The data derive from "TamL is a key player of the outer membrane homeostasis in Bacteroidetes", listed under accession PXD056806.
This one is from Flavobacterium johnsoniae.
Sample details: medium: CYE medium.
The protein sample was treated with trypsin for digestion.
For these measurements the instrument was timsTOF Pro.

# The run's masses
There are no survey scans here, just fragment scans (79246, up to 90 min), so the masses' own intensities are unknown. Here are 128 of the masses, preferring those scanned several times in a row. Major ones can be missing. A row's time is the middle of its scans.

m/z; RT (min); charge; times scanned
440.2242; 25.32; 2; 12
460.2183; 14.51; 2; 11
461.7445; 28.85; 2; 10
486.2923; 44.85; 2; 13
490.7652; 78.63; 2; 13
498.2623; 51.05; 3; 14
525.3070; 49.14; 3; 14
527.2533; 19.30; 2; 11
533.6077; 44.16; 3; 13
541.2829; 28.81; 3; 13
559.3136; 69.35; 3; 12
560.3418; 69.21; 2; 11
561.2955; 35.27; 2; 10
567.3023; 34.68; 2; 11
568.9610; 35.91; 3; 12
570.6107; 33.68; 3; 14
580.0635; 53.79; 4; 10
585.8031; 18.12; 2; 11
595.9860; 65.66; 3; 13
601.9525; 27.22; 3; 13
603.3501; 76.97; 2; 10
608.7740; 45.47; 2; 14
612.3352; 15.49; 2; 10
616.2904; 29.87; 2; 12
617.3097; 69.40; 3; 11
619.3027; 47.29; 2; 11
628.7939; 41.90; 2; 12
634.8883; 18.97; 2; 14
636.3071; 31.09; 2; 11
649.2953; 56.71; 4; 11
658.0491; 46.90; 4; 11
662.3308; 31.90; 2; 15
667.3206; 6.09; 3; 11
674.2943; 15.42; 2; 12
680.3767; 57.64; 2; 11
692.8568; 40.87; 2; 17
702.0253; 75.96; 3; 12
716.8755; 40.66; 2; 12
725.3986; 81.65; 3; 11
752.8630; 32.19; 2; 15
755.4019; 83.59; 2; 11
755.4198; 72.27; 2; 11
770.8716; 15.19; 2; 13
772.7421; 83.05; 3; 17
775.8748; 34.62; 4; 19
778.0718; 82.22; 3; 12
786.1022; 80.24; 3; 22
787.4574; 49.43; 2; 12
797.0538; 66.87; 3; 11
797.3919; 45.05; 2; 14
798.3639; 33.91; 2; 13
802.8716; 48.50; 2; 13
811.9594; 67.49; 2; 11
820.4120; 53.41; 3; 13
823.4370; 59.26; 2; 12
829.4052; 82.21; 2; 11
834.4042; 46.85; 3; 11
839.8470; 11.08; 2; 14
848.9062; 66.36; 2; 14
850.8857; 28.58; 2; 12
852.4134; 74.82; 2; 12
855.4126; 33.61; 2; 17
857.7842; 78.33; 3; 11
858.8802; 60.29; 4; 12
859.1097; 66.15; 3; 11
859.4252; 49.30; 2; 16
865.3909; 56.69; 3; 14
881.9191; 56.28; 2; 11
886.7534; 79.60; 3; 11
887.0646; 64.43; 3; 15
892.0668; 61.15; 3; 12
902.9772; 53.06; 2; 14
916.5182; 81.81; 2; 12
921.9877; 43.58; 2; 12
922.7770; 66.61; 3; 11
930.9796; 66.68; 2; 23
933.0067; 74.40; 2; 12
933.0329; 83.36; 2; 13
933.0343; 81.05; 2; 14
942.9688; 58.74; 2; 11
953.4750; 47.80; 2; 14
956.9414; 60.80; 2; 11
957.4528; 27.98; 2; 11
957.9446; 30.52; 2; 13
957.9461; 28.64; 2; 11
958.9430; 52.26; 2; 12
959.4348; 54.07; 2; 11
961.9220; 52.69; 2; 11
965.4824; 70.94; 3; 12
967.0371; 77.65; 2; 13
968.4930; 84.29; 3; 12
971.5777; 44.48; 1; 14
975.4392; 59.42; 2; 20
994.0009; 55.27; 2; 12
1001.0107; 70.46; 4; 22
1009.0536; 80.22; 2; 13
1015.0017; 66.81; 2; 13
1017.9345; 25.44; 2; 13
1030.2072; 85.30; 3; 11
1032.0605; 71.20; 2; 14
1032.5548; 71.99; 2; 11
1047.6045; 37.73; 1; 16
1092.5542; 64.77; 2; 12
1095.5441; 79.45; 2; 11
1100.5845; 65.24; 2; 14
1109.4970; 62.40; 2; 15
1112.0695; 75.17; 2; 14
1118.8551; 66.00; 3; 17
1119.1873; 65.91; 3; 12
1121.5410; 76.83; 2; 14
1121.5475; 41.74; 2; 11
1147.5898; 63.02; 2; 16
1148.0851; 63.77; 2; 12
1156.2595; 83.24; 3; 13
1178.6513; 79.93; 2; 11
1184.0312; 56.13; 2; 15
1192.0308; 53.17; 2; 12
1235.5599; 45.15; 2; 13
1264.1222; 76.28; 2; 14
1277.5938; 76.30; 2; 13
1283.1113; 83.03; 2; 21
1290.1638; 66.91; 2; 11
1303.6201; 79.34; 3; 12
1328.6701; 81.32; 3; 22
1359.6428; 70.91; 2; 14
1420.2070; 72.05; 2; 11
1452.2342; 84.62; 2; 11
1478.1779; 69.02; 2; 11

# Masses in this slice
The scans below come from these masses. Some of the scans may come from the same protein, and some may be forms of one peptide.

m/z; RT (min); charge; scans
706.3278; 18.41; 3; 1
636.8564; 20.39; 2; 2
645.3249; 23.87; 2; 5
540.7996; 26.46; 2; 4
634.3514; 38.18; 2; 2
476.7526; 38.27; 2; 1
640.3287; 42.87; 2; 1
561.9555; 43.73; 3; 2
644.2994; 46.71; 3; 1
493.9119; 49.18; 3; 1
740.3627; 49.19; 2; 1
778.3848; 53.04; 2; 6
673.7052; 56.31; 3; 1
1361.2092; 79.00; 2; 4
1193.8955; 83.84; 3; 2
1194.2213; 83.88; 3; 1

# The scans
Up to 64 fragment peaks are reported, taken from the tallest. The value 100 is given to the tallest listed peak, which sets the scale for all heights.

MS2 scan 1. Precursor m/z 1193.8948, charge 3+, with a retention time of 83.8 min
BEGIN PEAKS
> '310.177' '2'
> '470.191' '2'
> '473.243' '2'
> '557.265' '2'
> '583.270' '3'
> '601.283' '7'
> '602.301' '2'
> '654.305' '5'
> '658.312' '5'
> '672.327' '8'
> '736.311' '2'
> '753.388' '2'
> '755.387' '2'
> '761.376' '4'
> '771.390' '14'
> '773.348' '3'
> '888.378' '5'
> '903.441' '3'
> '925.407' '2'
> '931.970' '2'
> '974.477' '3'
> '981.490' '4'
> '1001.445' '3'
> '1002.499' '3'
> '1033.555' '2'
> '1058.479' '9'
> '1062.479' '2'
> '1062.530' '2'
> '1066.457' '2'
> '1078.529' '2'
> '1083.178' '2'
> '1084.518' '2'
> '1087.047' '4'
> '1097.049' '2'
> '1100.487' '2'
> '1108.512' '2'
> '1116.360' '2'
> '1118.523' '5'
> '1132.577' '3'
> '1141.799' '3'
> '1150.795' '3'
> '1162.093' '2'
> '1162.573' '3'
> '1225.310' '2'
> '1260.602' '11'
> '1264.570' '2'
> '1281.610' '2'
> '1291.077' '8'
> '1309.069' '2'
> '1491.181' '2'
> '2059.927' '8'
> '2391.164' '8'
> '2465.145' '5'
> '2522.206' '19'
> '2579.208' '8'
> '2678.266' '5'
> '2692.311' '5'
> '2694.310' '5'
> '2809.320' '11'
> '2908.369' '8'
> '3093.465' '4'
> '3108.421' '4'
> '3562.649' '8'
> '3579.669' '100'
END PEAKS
Explained peaks:
3579.67 → prec
2522.21 → b22
771.39 → b7
2809.32 → y24
1058.48 → y9
2059.93 → y18
672.33 → b6
2391.16 → b21
2908.37 → y25
2579.21 → b23
601.28 → b5
654.31 → b6-H2O
658.31 → y5
888.38 → y7
2678.27 → y23
2692.31 → b24
1087.05 → b19-H2O^2
1001.45 → y8
773.35 → y6
583.27 → b5-H2O
470.19 → b4-H2O
925.41 → y16^2
310.18 → y2
473.24 → y3
753.39 → b7-H2O
1108.51 → y19^2
1281.61 → b23-NH3^2
Hits:
1) ETQELAVMVDTFRPLMVTEEAMGLDDGQYYK - 99%
Source protein: Homogentisate 1,2-dioxygenase (Fjoh_0728, A5FM05)

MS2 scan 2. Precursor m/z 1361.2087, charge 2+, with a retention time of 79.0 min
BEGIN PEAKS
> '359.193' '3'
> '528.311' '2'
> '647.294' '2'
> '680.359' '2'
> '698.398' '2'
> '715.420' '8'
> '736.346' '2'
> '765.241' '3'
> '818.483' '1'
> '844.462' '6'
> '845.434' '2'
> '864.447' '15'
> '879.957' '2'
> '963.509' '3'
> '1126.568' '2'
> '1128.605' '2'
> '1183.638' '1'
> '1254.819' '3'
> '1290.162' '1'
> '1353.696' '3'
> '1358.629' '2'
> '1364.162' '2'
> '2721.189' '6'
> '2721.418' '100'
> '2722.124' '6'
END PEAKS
Explained peaks:
2721.42 → prec
864.45 → y8
715.42 → b7
844.46 → b8
1353.70 → y13
963.51 → y9
1126.57 → y10
680.36 → y6
698.40 → b7-NH3
1183.64 → y22^2
Hits:
1) NIAGFLVEPIQGEAGVYVPSEGYLAK - 90%
Source protein: ornithine aminotransferase (Fjoh_4657, A5FAX1)

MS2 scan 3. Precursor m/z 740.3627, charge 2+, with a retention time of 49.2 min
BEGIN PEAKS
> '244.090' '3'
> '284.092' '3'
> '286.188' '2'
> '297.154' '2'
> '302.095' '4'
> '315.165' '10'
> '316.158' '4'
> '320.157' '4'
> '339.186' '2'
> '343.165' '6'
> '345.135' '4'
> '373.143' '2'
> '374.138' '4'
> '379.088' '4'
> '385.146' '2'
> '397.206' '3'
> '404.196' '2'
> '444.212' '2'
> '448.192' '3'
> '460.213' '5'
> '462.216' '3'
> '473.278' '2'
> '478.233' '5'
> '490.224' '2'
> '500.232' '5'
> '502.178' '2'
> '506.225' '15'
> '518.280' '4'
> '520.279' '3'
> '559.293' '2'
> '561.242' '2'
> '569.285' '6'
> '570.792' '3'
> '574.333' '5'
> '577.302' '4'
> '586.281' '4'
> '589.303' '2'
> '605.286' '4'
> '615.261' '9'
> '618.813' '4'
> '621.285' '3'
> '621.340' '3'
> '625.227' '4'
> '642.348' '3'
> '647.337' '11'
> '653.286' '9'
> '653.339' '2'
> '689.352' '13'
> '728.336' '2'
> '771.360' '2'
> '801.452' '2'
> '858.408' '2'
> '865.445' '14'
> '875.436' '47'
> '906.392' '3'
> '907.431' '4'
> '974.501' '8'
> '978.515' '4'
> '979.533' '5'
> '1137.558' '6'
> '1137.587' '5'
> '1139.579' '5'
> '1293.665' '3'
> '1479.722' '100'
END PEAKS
Explained peaks:
1479.72 → prec
875.44 → y7
506.23 → b5
689.35 → y6
647.34 → y11^2
315.17 → a4
974.50 → y8
569.29 → y9^2
343.17 → b4
1137.56 → y9
574.33 → y5
618.81 → y10^2
605.29 → b6
320.16 → internal GVY
1293.67 → y11
244.09 → b3
906.39 → b8
858.41 → y7-NH3
286.19 → y2-NH3
Hits:
1) GEGVYVWDVDGKR - 99%
Source protein: ornithine aminotransferase (Fjoh_4657, A5FAX1)
Probable second peptide in the scan: DADAEIIVGGNYDK/2 at m/z 740.35, with b3 302.10, b5 502.18, b6 615.26, y6 653.29, y9 978.52

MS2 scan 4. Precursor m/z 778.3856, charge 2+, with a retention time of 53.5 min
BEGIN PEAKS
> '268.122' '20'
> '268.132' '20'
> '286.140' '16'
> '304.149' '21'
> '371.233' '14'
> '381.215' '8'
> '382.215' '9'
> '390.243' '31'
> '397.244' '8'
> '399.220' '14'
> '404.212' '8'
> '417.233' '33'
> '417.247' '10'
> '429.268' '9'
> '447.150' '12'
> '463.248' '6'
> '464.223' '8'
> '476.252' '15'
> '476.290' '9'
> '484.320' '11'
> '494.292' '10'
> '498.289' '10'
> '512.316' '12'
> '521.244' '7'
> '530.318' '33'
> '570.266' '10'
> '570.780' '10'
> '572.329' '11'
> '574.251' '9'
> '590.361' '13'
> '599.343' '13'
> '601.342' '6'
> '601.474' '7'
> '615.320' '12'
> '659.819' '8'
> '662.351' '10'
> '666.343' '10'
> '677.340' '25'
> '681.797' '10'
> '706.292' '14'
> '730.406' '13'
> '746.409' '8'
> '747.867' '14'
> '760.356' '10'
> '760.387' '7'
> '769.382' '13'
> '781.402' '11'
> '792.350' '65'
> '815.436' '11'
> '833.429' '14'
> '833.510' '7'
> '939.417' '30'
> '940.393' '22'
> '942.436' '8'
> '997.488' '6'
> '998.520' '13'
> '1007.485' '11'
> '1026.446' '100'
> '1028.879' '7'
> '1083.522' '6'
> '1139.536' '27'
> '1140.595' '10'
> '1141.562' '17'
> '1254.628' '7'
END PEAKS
Explained peaks:
1026.45 → y9
792.35 → y7
530.32 → b5
417.23 → b4
939.42 → y8
1139.54 → y10
677.34 → y12^2
304.15 → b3
286.14 → b3-H2O
476.25 → y4
399.22 → b4-H2O
833.43 → b8-H2O
769.38 → prec-H2O^2
599.34 → b6-H2O
512.32 → b5-H2O
570.27 → y10^2
574.25 → y5-NH3
429.27 → internal TTII
746.41 → b7-H2O
Hits:
1) TTTIISFSNDETAR - 99%
Source protein: ornithine aminotransferase (Fjoh_4657, A5FAX1)

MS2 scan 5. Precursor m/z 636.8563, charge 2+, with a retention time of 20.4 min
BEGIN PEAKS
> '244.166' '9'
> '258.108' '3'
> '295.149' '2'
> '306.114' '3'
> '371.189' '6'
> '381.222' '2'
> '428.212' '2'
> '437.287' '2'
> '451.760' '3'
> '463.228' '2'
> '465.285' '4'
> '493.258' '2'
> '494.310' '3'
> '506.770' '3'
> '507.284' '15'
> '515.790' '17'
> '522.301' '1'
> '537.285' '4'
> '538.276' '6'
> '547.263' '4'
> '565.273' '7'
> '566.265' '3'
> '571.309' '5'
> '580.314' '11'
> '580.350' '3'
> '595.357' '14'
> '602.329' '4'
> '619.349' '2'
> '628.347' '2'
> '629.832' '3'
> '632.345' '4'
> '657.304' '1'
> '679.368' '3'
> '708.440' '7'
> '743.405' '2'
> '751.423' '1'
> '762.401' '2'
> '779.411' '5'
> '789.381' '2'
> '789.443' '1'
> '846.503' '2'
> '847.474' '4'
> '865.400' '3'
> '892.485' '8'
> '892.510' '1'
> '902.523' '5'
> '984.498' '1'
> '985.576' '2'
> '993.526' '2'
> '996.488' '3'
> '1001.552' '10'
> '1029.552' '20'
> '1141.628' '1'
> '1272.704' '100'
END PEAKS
Explained peaks:
1272.70 → prec
1029.55 → b9
515.79 → y9^2
507.28 → y9-NH3^2
595.36 → y5
580.31 → y10^2
1001.55 → a9
244.17 → y2
892.49 → b8
708.44 → y6
565.27 → b5
371.19 → b3
571.31 → y10-H2O^2
902.52 → y8
779.41 → b7
547.26 → b5-H2O
465.29 → internal HITL
494.31 → y4
258.11 → internal EQ
451.76 → y8^2
506.77 → b9-NH3^2
428.21 → b4
628.35 → prec-NH3^2
381.22 → y3
1141.63 → y10-H2O
Hits:
1) IEQGHITLHPK - 99%
Source protein: Homogentisate 1,2-dioxygenase (Fjoh_0728, A5FM05)

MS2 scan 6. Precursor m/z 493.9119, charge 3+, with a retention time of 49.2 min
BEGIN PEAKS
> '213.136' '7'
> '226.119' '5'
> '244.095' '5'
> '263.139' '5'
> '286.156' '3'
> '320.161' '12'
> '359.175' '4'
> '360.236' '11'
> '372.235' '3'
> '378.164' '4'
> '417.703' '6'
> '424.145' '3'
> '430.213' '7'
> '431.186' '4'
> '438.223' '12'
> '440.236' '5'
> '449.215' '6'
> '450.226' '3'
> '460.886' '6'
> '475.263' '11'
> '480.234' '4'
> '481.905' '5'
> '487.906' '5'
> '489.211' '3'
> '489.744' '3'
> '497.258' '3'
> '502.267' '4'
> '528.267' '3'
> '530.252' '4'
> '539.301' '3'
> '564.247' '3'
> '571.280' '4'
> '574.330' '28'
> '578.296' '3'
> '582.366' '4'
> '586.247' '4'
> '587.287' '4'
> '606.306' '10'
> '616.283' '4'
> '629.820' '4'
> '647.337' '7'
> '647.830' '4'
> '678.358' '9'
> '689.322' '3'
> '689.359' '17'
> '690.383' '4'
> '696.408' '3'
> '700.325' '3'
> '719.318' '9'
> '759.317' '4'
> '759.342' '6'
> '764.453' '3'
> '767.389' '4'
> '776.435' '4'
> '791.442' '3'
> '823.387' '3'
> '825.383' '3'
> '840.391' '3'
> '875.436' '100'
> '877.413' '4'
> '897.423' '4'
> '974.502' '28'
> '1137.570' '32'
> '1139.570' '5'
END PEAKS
The same neutral mass as scan 3, in a different charge state and at about the same time. The peaks in common include scan 3's b3, y5, y6, y7, y8, y9 and y11^2.
Explained peaks:
875.44 → y7
1137.57 → y9
974.50 → y8
574.33 → y5
689.36 → y6
438.22 → y7^2
320.16 → internal GVY
360.24 → y3
475.26 → y4
647.34 → y11^2
487.91 → prec-H2O^3
244.10 → b3
263.14 → internal VY
587.29 → b6-H2O
286.16 → internal VW
564.25 → internal YVWD
Hits:
1) GEGVYVWDVDGKR - 99%
Source protein: ornithine aminotransferase (Fjoh_4657, A5FAX1)

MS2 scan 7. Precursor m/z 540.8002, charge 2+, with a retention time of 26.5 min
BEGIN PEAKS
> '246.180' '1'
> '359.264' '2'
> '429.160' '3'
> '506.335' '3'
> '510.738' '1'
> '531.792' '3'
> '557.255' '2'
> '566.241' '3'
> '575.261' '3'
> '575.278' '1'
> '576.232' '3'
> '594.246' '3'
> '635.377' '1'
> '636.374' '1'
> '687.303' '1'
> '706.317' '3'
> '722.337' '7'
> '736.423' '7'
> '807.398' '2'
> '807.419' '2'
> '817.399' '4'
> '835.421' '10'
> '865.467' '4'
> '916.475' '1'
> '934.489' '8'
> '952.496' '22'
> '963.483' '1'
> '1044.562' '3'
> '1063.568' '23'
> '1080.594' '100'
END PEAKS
Explained peaks:
1080.59 → prec
952.50 → y8
835.42 → b7
934.49 → b8
722.34 → b6
736.42 → y6
865.47 → y7
531.79 → prec-H2O^2
506.34 → y4
575.26 → b5
557.26 → b5-H2O
359.26 → y3
916.48 → b8-H2O
246.18 → y2
635.38 → y5
Hits:
1) KSETEFLVK - 99%
Source protein: Hypothetical lipoprotein (Fjoh_3417, A5FEE3)

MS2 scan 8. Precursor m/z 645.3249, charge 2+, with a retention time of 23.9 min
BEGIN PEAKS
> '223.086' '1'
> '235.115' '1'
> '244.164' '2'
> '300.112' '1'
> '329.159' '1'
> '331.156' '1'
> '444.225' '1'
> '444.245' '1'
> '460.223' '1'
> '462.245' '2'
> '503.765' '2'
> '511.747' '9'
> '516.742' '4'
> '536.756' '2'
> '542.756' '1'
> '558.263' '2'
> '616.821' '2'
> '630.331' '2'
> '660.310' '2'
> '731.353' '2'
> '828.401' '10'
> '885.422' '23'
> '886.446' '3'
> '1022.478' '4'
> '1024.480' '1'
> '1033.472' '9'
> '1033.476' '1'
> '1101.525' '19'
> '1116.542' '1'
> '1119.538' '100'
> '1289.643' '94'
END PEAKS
Explained peaks:
1119.54 → y11
1289.64 → prec
885.42 → y9
1101.53 → y11-H2O
828.40 → y8
511.75 → y10^2
1022.48 → y10
462.25 → b5
660.31 → y6
616.82 → y12^2
630.33 → b7
558.26 → b12^2
731.35 → y7
Hits:
1) GIPHGPAPGAMER - 99%
Source protein: Homogentisate 1,2-dioxygenase (Fjoh_0728, A5FM05)

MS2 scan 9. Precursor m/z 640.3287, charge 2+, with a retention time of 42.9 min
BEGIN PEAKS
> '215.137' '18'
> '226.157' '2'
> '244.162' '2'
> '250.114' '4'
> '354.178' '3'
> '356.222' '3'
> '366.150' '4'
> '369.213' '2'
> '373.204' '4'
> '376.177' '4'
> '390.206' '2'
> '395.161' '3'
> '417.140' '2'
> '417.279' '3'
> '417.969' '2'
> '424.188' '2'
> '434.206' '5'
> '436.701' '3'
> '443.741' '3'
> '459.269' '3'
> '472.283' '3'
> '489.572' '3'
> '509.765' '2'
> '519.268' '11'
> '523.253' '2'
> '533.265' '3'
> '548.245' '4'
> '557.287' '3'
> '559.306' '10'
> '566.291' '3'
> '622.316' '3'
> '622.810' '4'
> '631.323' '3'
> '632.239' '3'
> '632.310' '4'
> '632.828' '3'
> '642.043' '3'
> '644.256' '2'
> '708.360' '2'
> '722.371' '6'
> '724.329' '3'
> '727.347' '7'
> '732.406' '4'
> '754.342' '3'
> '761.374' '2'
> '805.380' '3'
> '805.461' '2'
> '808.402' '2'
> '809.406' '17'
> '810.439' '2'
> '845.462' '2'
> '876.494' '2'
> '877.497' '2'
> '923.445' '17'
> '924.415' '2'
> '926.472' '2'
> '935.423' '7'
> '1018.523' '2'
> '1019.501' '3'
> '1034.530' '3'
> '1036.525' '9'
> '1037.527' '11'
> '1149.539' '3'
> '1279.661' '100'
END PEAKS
Explained peaks:
215.14 → a2
809.41 → y7
923.45 → y8
1037.53 → y9+i
559.31 → y5
1036.53 → y9
722.37 → y6
373.20 → y3
631.32 → prec-NH3^2
472.28 → y4
1019.50 → y9-NH3
557.29 → b5
356.22 → b3
244.16 → y2
509.77 → y9-H2O^2
1018.52 → y9-H2O
Hits:
1) EILNSYSVEPK picked at isotope +1 - 90%
Source protein: Homogentisate 1,2-dioxygenase (Fjoh_0728, A5FM05)

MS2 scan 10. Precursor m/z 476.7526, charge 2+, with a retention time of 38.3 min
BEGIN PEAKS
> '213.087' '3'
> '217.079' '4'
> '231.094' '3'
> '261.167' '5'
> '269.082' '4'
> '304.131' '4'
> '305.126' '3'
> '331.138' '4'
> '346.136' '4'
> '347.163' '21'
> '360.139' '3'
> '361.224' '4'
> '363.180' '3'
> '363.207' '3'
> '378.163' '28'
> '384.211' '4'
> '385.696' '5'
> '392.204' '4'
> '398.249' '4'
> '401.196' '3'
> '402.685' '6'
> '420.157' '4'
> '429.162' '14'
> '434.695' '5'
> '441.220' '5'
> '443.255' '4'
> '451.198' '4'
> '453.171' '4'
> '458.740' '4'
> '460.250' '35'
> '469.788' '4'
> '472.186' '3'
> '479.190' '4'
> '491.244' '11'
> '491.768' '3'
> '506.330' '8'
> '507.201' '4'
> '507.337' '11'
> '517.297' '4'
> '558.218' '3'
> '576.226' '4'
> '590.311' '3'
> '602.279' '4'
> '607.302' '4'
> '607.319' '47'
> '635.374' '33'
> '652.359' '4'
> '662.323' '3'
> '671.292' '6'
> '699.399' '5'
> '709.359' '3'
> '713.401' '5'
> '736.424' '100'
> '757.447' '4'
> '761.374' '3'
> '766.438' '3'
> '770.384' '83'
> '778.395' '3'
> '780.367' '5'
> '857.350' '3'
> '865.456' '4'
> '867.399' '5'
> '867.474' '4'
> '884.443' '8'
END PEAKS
Against scan 7, the neutral mass is about 128.10 Da lighter. The peaks in common include scan 7's y4, y5, y6 and y7.
Explained peaks:
736.42 → y6
635.37 → y5
378.16 → internal TEF
429.16 → b4-H2O
491.24 → internal TEFL
506.33 → y4
507.20 → internal ETEF
217.08 → b2
576.23 → b5-H2O
865.46 → y7
360.14 → internal ETE
Hits:
1) SETEFLVK - 95%
Source protein: Hypothetical lipoprotein (Fjoh_3417, A5FEE3)

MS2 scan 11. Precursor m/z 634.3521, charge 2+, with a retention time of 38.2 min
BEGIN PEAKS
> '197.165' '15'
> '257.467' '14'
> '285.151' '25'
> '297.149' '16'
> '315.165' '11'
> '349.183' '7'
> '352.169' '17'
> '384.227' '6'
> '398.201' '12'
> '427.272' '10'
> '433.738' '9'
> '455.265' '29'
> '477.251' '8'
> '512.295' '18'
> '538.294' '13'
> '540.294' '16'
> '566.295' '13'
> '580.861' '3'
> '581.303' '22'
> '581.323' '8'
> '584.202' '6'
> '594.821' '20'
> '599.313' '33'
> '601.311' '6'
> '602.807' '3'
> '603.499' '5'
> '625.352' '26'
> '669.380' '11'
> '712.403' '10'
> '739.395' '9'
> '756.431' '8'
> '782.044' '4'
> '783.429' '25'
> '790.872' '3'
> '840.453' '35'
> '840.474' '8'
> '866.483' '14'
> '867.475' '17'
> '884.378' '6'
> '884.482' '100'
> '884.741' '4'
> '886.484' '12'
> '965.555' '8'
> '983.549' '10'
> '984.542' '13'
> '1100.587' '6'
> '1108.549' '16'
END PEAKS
Explained peaks:
884.48 → y10
599.31 → y7
455.27 → y5
625.35 → prec-H2O^2
285.15 → b3
783.43 → y9
581.30 → y7-H2O
540.29 → y12-H2O^2
866.48 → y10-H2O
538.29 → b6-H2O
315.17 → internal NVT
983.55 → y11
712.40 → y8
739.40 → b8-NH3
433.74 → y10-H2O^2
965.56 → y11-H2O
756.43 → b8
384.23 → b4
Hits:
1) AVNVTAISGPAT[Dehydrated]GK - 80%
Source protein: Hypothetical lipoprotein (Fjoh_3417, A5FEE3), if the peptide is right

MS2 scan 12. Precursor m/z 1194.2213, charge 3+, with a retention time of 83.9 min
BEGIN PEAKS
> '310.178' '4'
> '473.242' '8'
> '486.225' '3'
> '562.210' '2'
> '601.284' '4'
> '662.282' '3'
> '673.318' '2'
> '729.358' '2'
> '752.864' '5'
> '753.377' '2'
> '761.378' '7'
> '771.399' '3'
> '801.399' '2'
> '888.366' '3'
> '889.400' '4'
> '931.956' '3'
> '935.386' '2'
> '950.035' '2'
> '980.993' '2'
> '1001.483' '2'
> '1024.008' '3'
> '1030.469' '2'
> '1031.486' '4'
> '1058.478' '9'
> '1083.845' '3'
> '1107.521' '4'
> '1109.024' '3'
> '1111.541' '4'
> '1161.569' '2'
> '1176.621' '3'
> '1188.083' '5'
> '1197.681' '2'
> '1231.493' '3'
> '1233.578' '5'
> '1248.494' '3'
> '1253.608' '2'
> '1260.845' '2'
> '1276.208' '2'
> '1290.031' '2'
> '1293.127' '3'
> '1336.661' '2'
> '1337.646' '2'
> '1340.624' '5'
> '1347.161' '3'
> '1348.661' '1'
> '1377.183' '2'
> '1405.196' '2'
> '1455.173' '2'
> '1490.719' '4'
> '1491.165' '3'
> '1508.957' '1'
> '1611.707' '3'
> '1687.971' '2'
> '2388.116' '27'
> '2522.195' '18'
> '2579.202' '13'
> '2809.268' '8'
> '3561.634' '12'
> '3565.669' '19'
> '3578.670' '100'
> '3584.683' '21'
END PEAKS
Explained peaks: -
Hits: unidentified

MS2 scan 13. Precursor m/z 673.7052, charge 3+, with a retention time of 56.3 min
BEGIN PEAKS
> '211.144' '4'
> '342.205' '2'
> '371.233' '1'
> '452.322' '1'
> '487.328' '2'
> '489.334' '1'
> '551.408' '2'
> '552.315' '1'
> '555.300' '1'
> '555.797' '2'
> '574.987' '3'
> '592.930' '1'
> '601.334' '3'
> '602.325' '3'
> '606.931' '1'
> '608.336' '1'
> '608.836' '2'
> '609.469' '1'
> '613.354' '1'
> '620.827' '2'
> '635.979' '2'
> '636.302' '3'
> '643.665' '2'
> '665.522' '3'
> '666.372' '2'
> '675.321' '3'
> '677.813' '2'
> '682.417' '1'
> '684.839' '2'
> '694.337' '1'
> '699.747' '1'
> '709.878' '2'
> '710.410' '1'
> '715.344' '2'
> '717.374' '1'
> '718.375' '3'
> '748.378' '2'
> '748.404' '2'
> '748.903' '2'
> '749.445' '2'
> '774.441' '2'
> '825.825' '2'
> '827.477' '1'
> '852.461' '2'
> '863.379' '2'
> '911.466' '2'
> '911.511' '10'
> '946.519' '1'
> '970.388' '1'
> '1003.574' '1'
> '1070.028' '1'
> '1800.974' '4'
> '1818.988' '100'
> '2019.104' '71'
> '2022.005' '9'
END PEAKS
Explained peaks:
1818.99 → y15
2019.10 → prec
1800.97 → y15-H2O
211.14 → internal LP
601.33 → b10^2
675.32 → y11-H2O^2
487.33 → y4
748.38 → y12^2
852.46 → y14-H2O^2
452.32 → internal PLIK
710.41 → internal PLIKEE
717.37 → y6
946.52 → y8
555.30 → y9^2
Hits:
1) SLPLIKEEYKTDDNLIK - 90%
Source protein: Cysteine desulfuration protein SufE (SAMN05444388_101766, A0A1M5H9Z7)

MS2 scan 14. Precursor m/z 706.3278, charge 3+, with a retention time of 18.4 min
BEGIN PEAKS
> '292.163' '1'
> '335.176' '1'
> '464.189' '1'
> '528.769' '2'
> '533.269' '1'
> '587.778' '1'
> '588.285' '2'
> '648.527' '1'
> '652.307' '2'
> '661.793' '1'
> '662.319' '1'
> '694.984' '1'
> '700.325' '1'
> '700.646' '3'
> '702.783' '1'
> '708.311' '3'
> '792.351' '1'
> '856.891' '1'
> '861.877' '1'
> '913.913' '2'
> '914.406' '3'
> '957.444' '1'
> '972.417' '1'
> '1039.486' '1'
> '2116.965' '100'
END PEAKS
Explained peaks:
2116.97 → prec
914.41 → y7-H2O
700.65 → prec-NH3^3
708.31 → y5
528.77 → b9^2
792.35 → y13^2
700.33 → prec-H2O^3
1039.49 → b9-NH3
464.19 → y3
292.16 → b2
587.78 → y9^2
Hits:
1) YKNQSGQHLEHSPFC[Carbamidomethyl]ER - 90%
Source protein: Homogentisate 1,2-dioxygenase (Fjoh_0728, A5FM05)

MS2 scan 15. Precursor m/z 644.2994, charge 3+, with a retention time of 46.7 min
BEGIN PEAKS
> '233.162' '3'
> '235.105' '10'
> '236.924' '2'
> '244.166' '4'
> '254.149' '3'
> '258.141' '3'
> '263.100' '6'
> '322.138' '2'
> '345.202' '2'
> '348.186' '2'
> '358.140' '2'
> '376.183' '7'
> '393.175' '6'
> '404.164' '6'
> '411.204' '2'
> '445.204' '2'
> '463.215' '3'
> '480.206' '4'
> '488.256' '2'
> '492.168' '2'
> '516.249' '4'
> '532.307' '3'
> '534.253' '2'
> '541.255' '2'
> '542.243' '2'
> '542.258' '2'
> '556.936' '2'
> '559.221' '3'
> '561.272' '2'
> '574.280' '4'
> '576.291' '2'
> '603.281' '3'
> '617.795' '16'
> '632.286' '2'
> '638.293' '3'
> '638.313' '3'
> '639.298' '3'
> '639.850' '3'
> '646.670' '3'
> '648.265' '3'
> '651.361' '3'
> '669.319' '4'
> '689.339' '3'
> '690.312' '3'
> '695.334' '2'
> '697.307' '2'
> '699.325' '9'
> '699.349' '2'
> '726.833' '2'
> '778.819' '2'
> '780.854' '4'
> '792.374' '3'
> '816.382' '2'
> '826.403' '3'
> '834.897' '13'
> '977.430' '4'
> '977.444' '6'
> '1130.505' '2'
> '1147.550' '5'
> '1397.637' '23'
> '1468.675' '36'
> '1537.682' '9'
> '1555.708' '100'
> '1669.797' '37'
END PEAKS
Explained peaks:
1555.71 → y14
1468.68 → y13
1397.64 → y12
617.80 → y11^2
834.90 → y15^2
235.11 → a2
1537.68 → y14-H2O
699.33 → y12^2
376.18 → b3
977.44 → y8
393.18 → internal AYSA
263.10 → b2
1147.55 → y10
244.17 → y2
516.25 → b5-H2O
574.28 → y10^2
638.29 → prec-H2O^3
463.22 → b4
690.31 → y12-H2O^2
534.25 → b5
556.94 → y15^3
1130.51 → y10-NH3
697.31 → b6
322.14 → internal SAY
348.19 → a3
445.20 → b4-H2O
541.26 → y4
Hits:
1) DFLSAYSAVNQGHC[Carbamidomethyl]HPK - 99%
Source protein: ornithine aminotransferase (Fjoh_4657, A5FAX1)

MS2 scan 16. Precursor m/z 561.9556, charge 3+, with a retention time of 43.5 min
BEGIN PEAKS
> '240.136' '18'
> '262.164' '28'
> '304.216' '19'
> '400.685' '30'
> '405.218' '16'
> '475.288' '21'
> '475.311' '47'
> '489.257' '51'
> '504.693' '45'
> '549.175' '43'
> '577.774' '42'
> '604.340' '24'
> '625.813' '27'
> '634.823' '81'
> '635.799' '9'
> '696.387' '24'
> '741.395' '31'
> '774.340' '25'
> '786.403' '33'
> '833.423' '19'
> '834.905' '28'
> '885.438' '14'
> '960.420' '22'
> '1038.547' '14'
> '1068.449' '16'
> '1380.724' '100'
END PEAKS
Explained peaks:
1380.72 → y12
475.31 → y4
577.77 → y10^2
741.40 → y13^2
625.81 → y11-NH3^2
604.34 → y5
833.42 → y7
Hits:
1) TTTIISFSNDETARK - 90%
Source protein: ornithine aminotransferase (Fjoh_4657, A5FAX1)

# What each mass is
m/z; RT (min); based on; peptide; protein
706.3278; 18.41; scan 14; YKNQSGQHLEHSPFC[Carbamidomethyl]ER; Homogentisate 1,2-dioxygenase (A5FM05)
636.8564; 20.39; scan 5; IEQGHITLHPK; Homogentisate 1,2-dioxygenase (A5FM05)
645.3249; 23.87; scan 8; GIPHGPAPGAMER; Homogentisate 1,2-dioxygenase (A5FM05)
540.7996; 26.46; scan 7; KSETEFLVK; Hypothetical lipoprotein (A5FEE3)
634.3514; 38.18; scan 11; AVNVTAISGPAT[Dehydrated]GK (uncertain); Hypothetical lipoprotein (A5FEE3), if the peptide is right
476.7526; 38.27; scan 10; SETEFLVK; Hypothetical lipoprotein (A5FEE3)
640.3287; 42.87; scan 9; EILNSYSVEPK picked at isotope +1; Homogentisate 1,2-dioxygenase (A5FM05)
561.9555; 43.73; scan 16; TTTIISFSNDETARK; ornithine aminotransferase (A5FAX1)
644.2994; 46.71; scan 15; DFLSAYSAVNQGHC[Carbamidomethyl]HPK; ornithine aminotransferase (A5FAX1)
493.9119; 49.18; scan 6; GEGVYVWDVDGKR; ornithine aminotransferase (A5FAX1)
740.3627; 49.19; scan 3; GEGVYVWDVDGKR; ornithine aminotransferase (A5FAX1)
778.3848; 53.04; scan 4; TTTIISFSNDETAR; ornithine aminotransferase (A5FAX1)
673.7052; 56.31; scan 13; SLPLIKEEYKTDDNLIK; Cysteine desulfuration protein SufE (A0A1M5H9Z7)
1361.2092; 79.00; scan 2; NIAGFLVEPIQGEAGVYVPSEGYLAK; ornithine aminotransferase (A5FAX1)
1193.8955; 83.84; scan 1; ETQELAVMVDTFRPLMVTEEAMGLDDGQYYK; Homogentisate 1,2-dioxygenase (A5FM05)
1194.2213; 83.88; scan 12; unknown; -

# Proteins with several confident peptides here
- Scans 1, 5, 8, 9 and 14: 5 peptides of Homogentisate 1,2-dioxygenase (Fjoh_0728, A5FM05). These scans cover residues 54-64, 183-199, 322-345 and 351-381 of its 385 residues.
- Scans 2, 3, 4, 6, 15 and 16: 5 peptides of ornithine aminotransferase (Fjoh_4657, A5FAX1). These scans cover residues 37-49, 52-68, 153-167 and 196-221 of its 417 residues.
- Scans 7 and 10: 2 peptides of Hypothetical lipoprotein (Fjoh_3417, A5FEE3). These scans cover residues 125-133 of its 138 residues. Scan 11 may belong here too.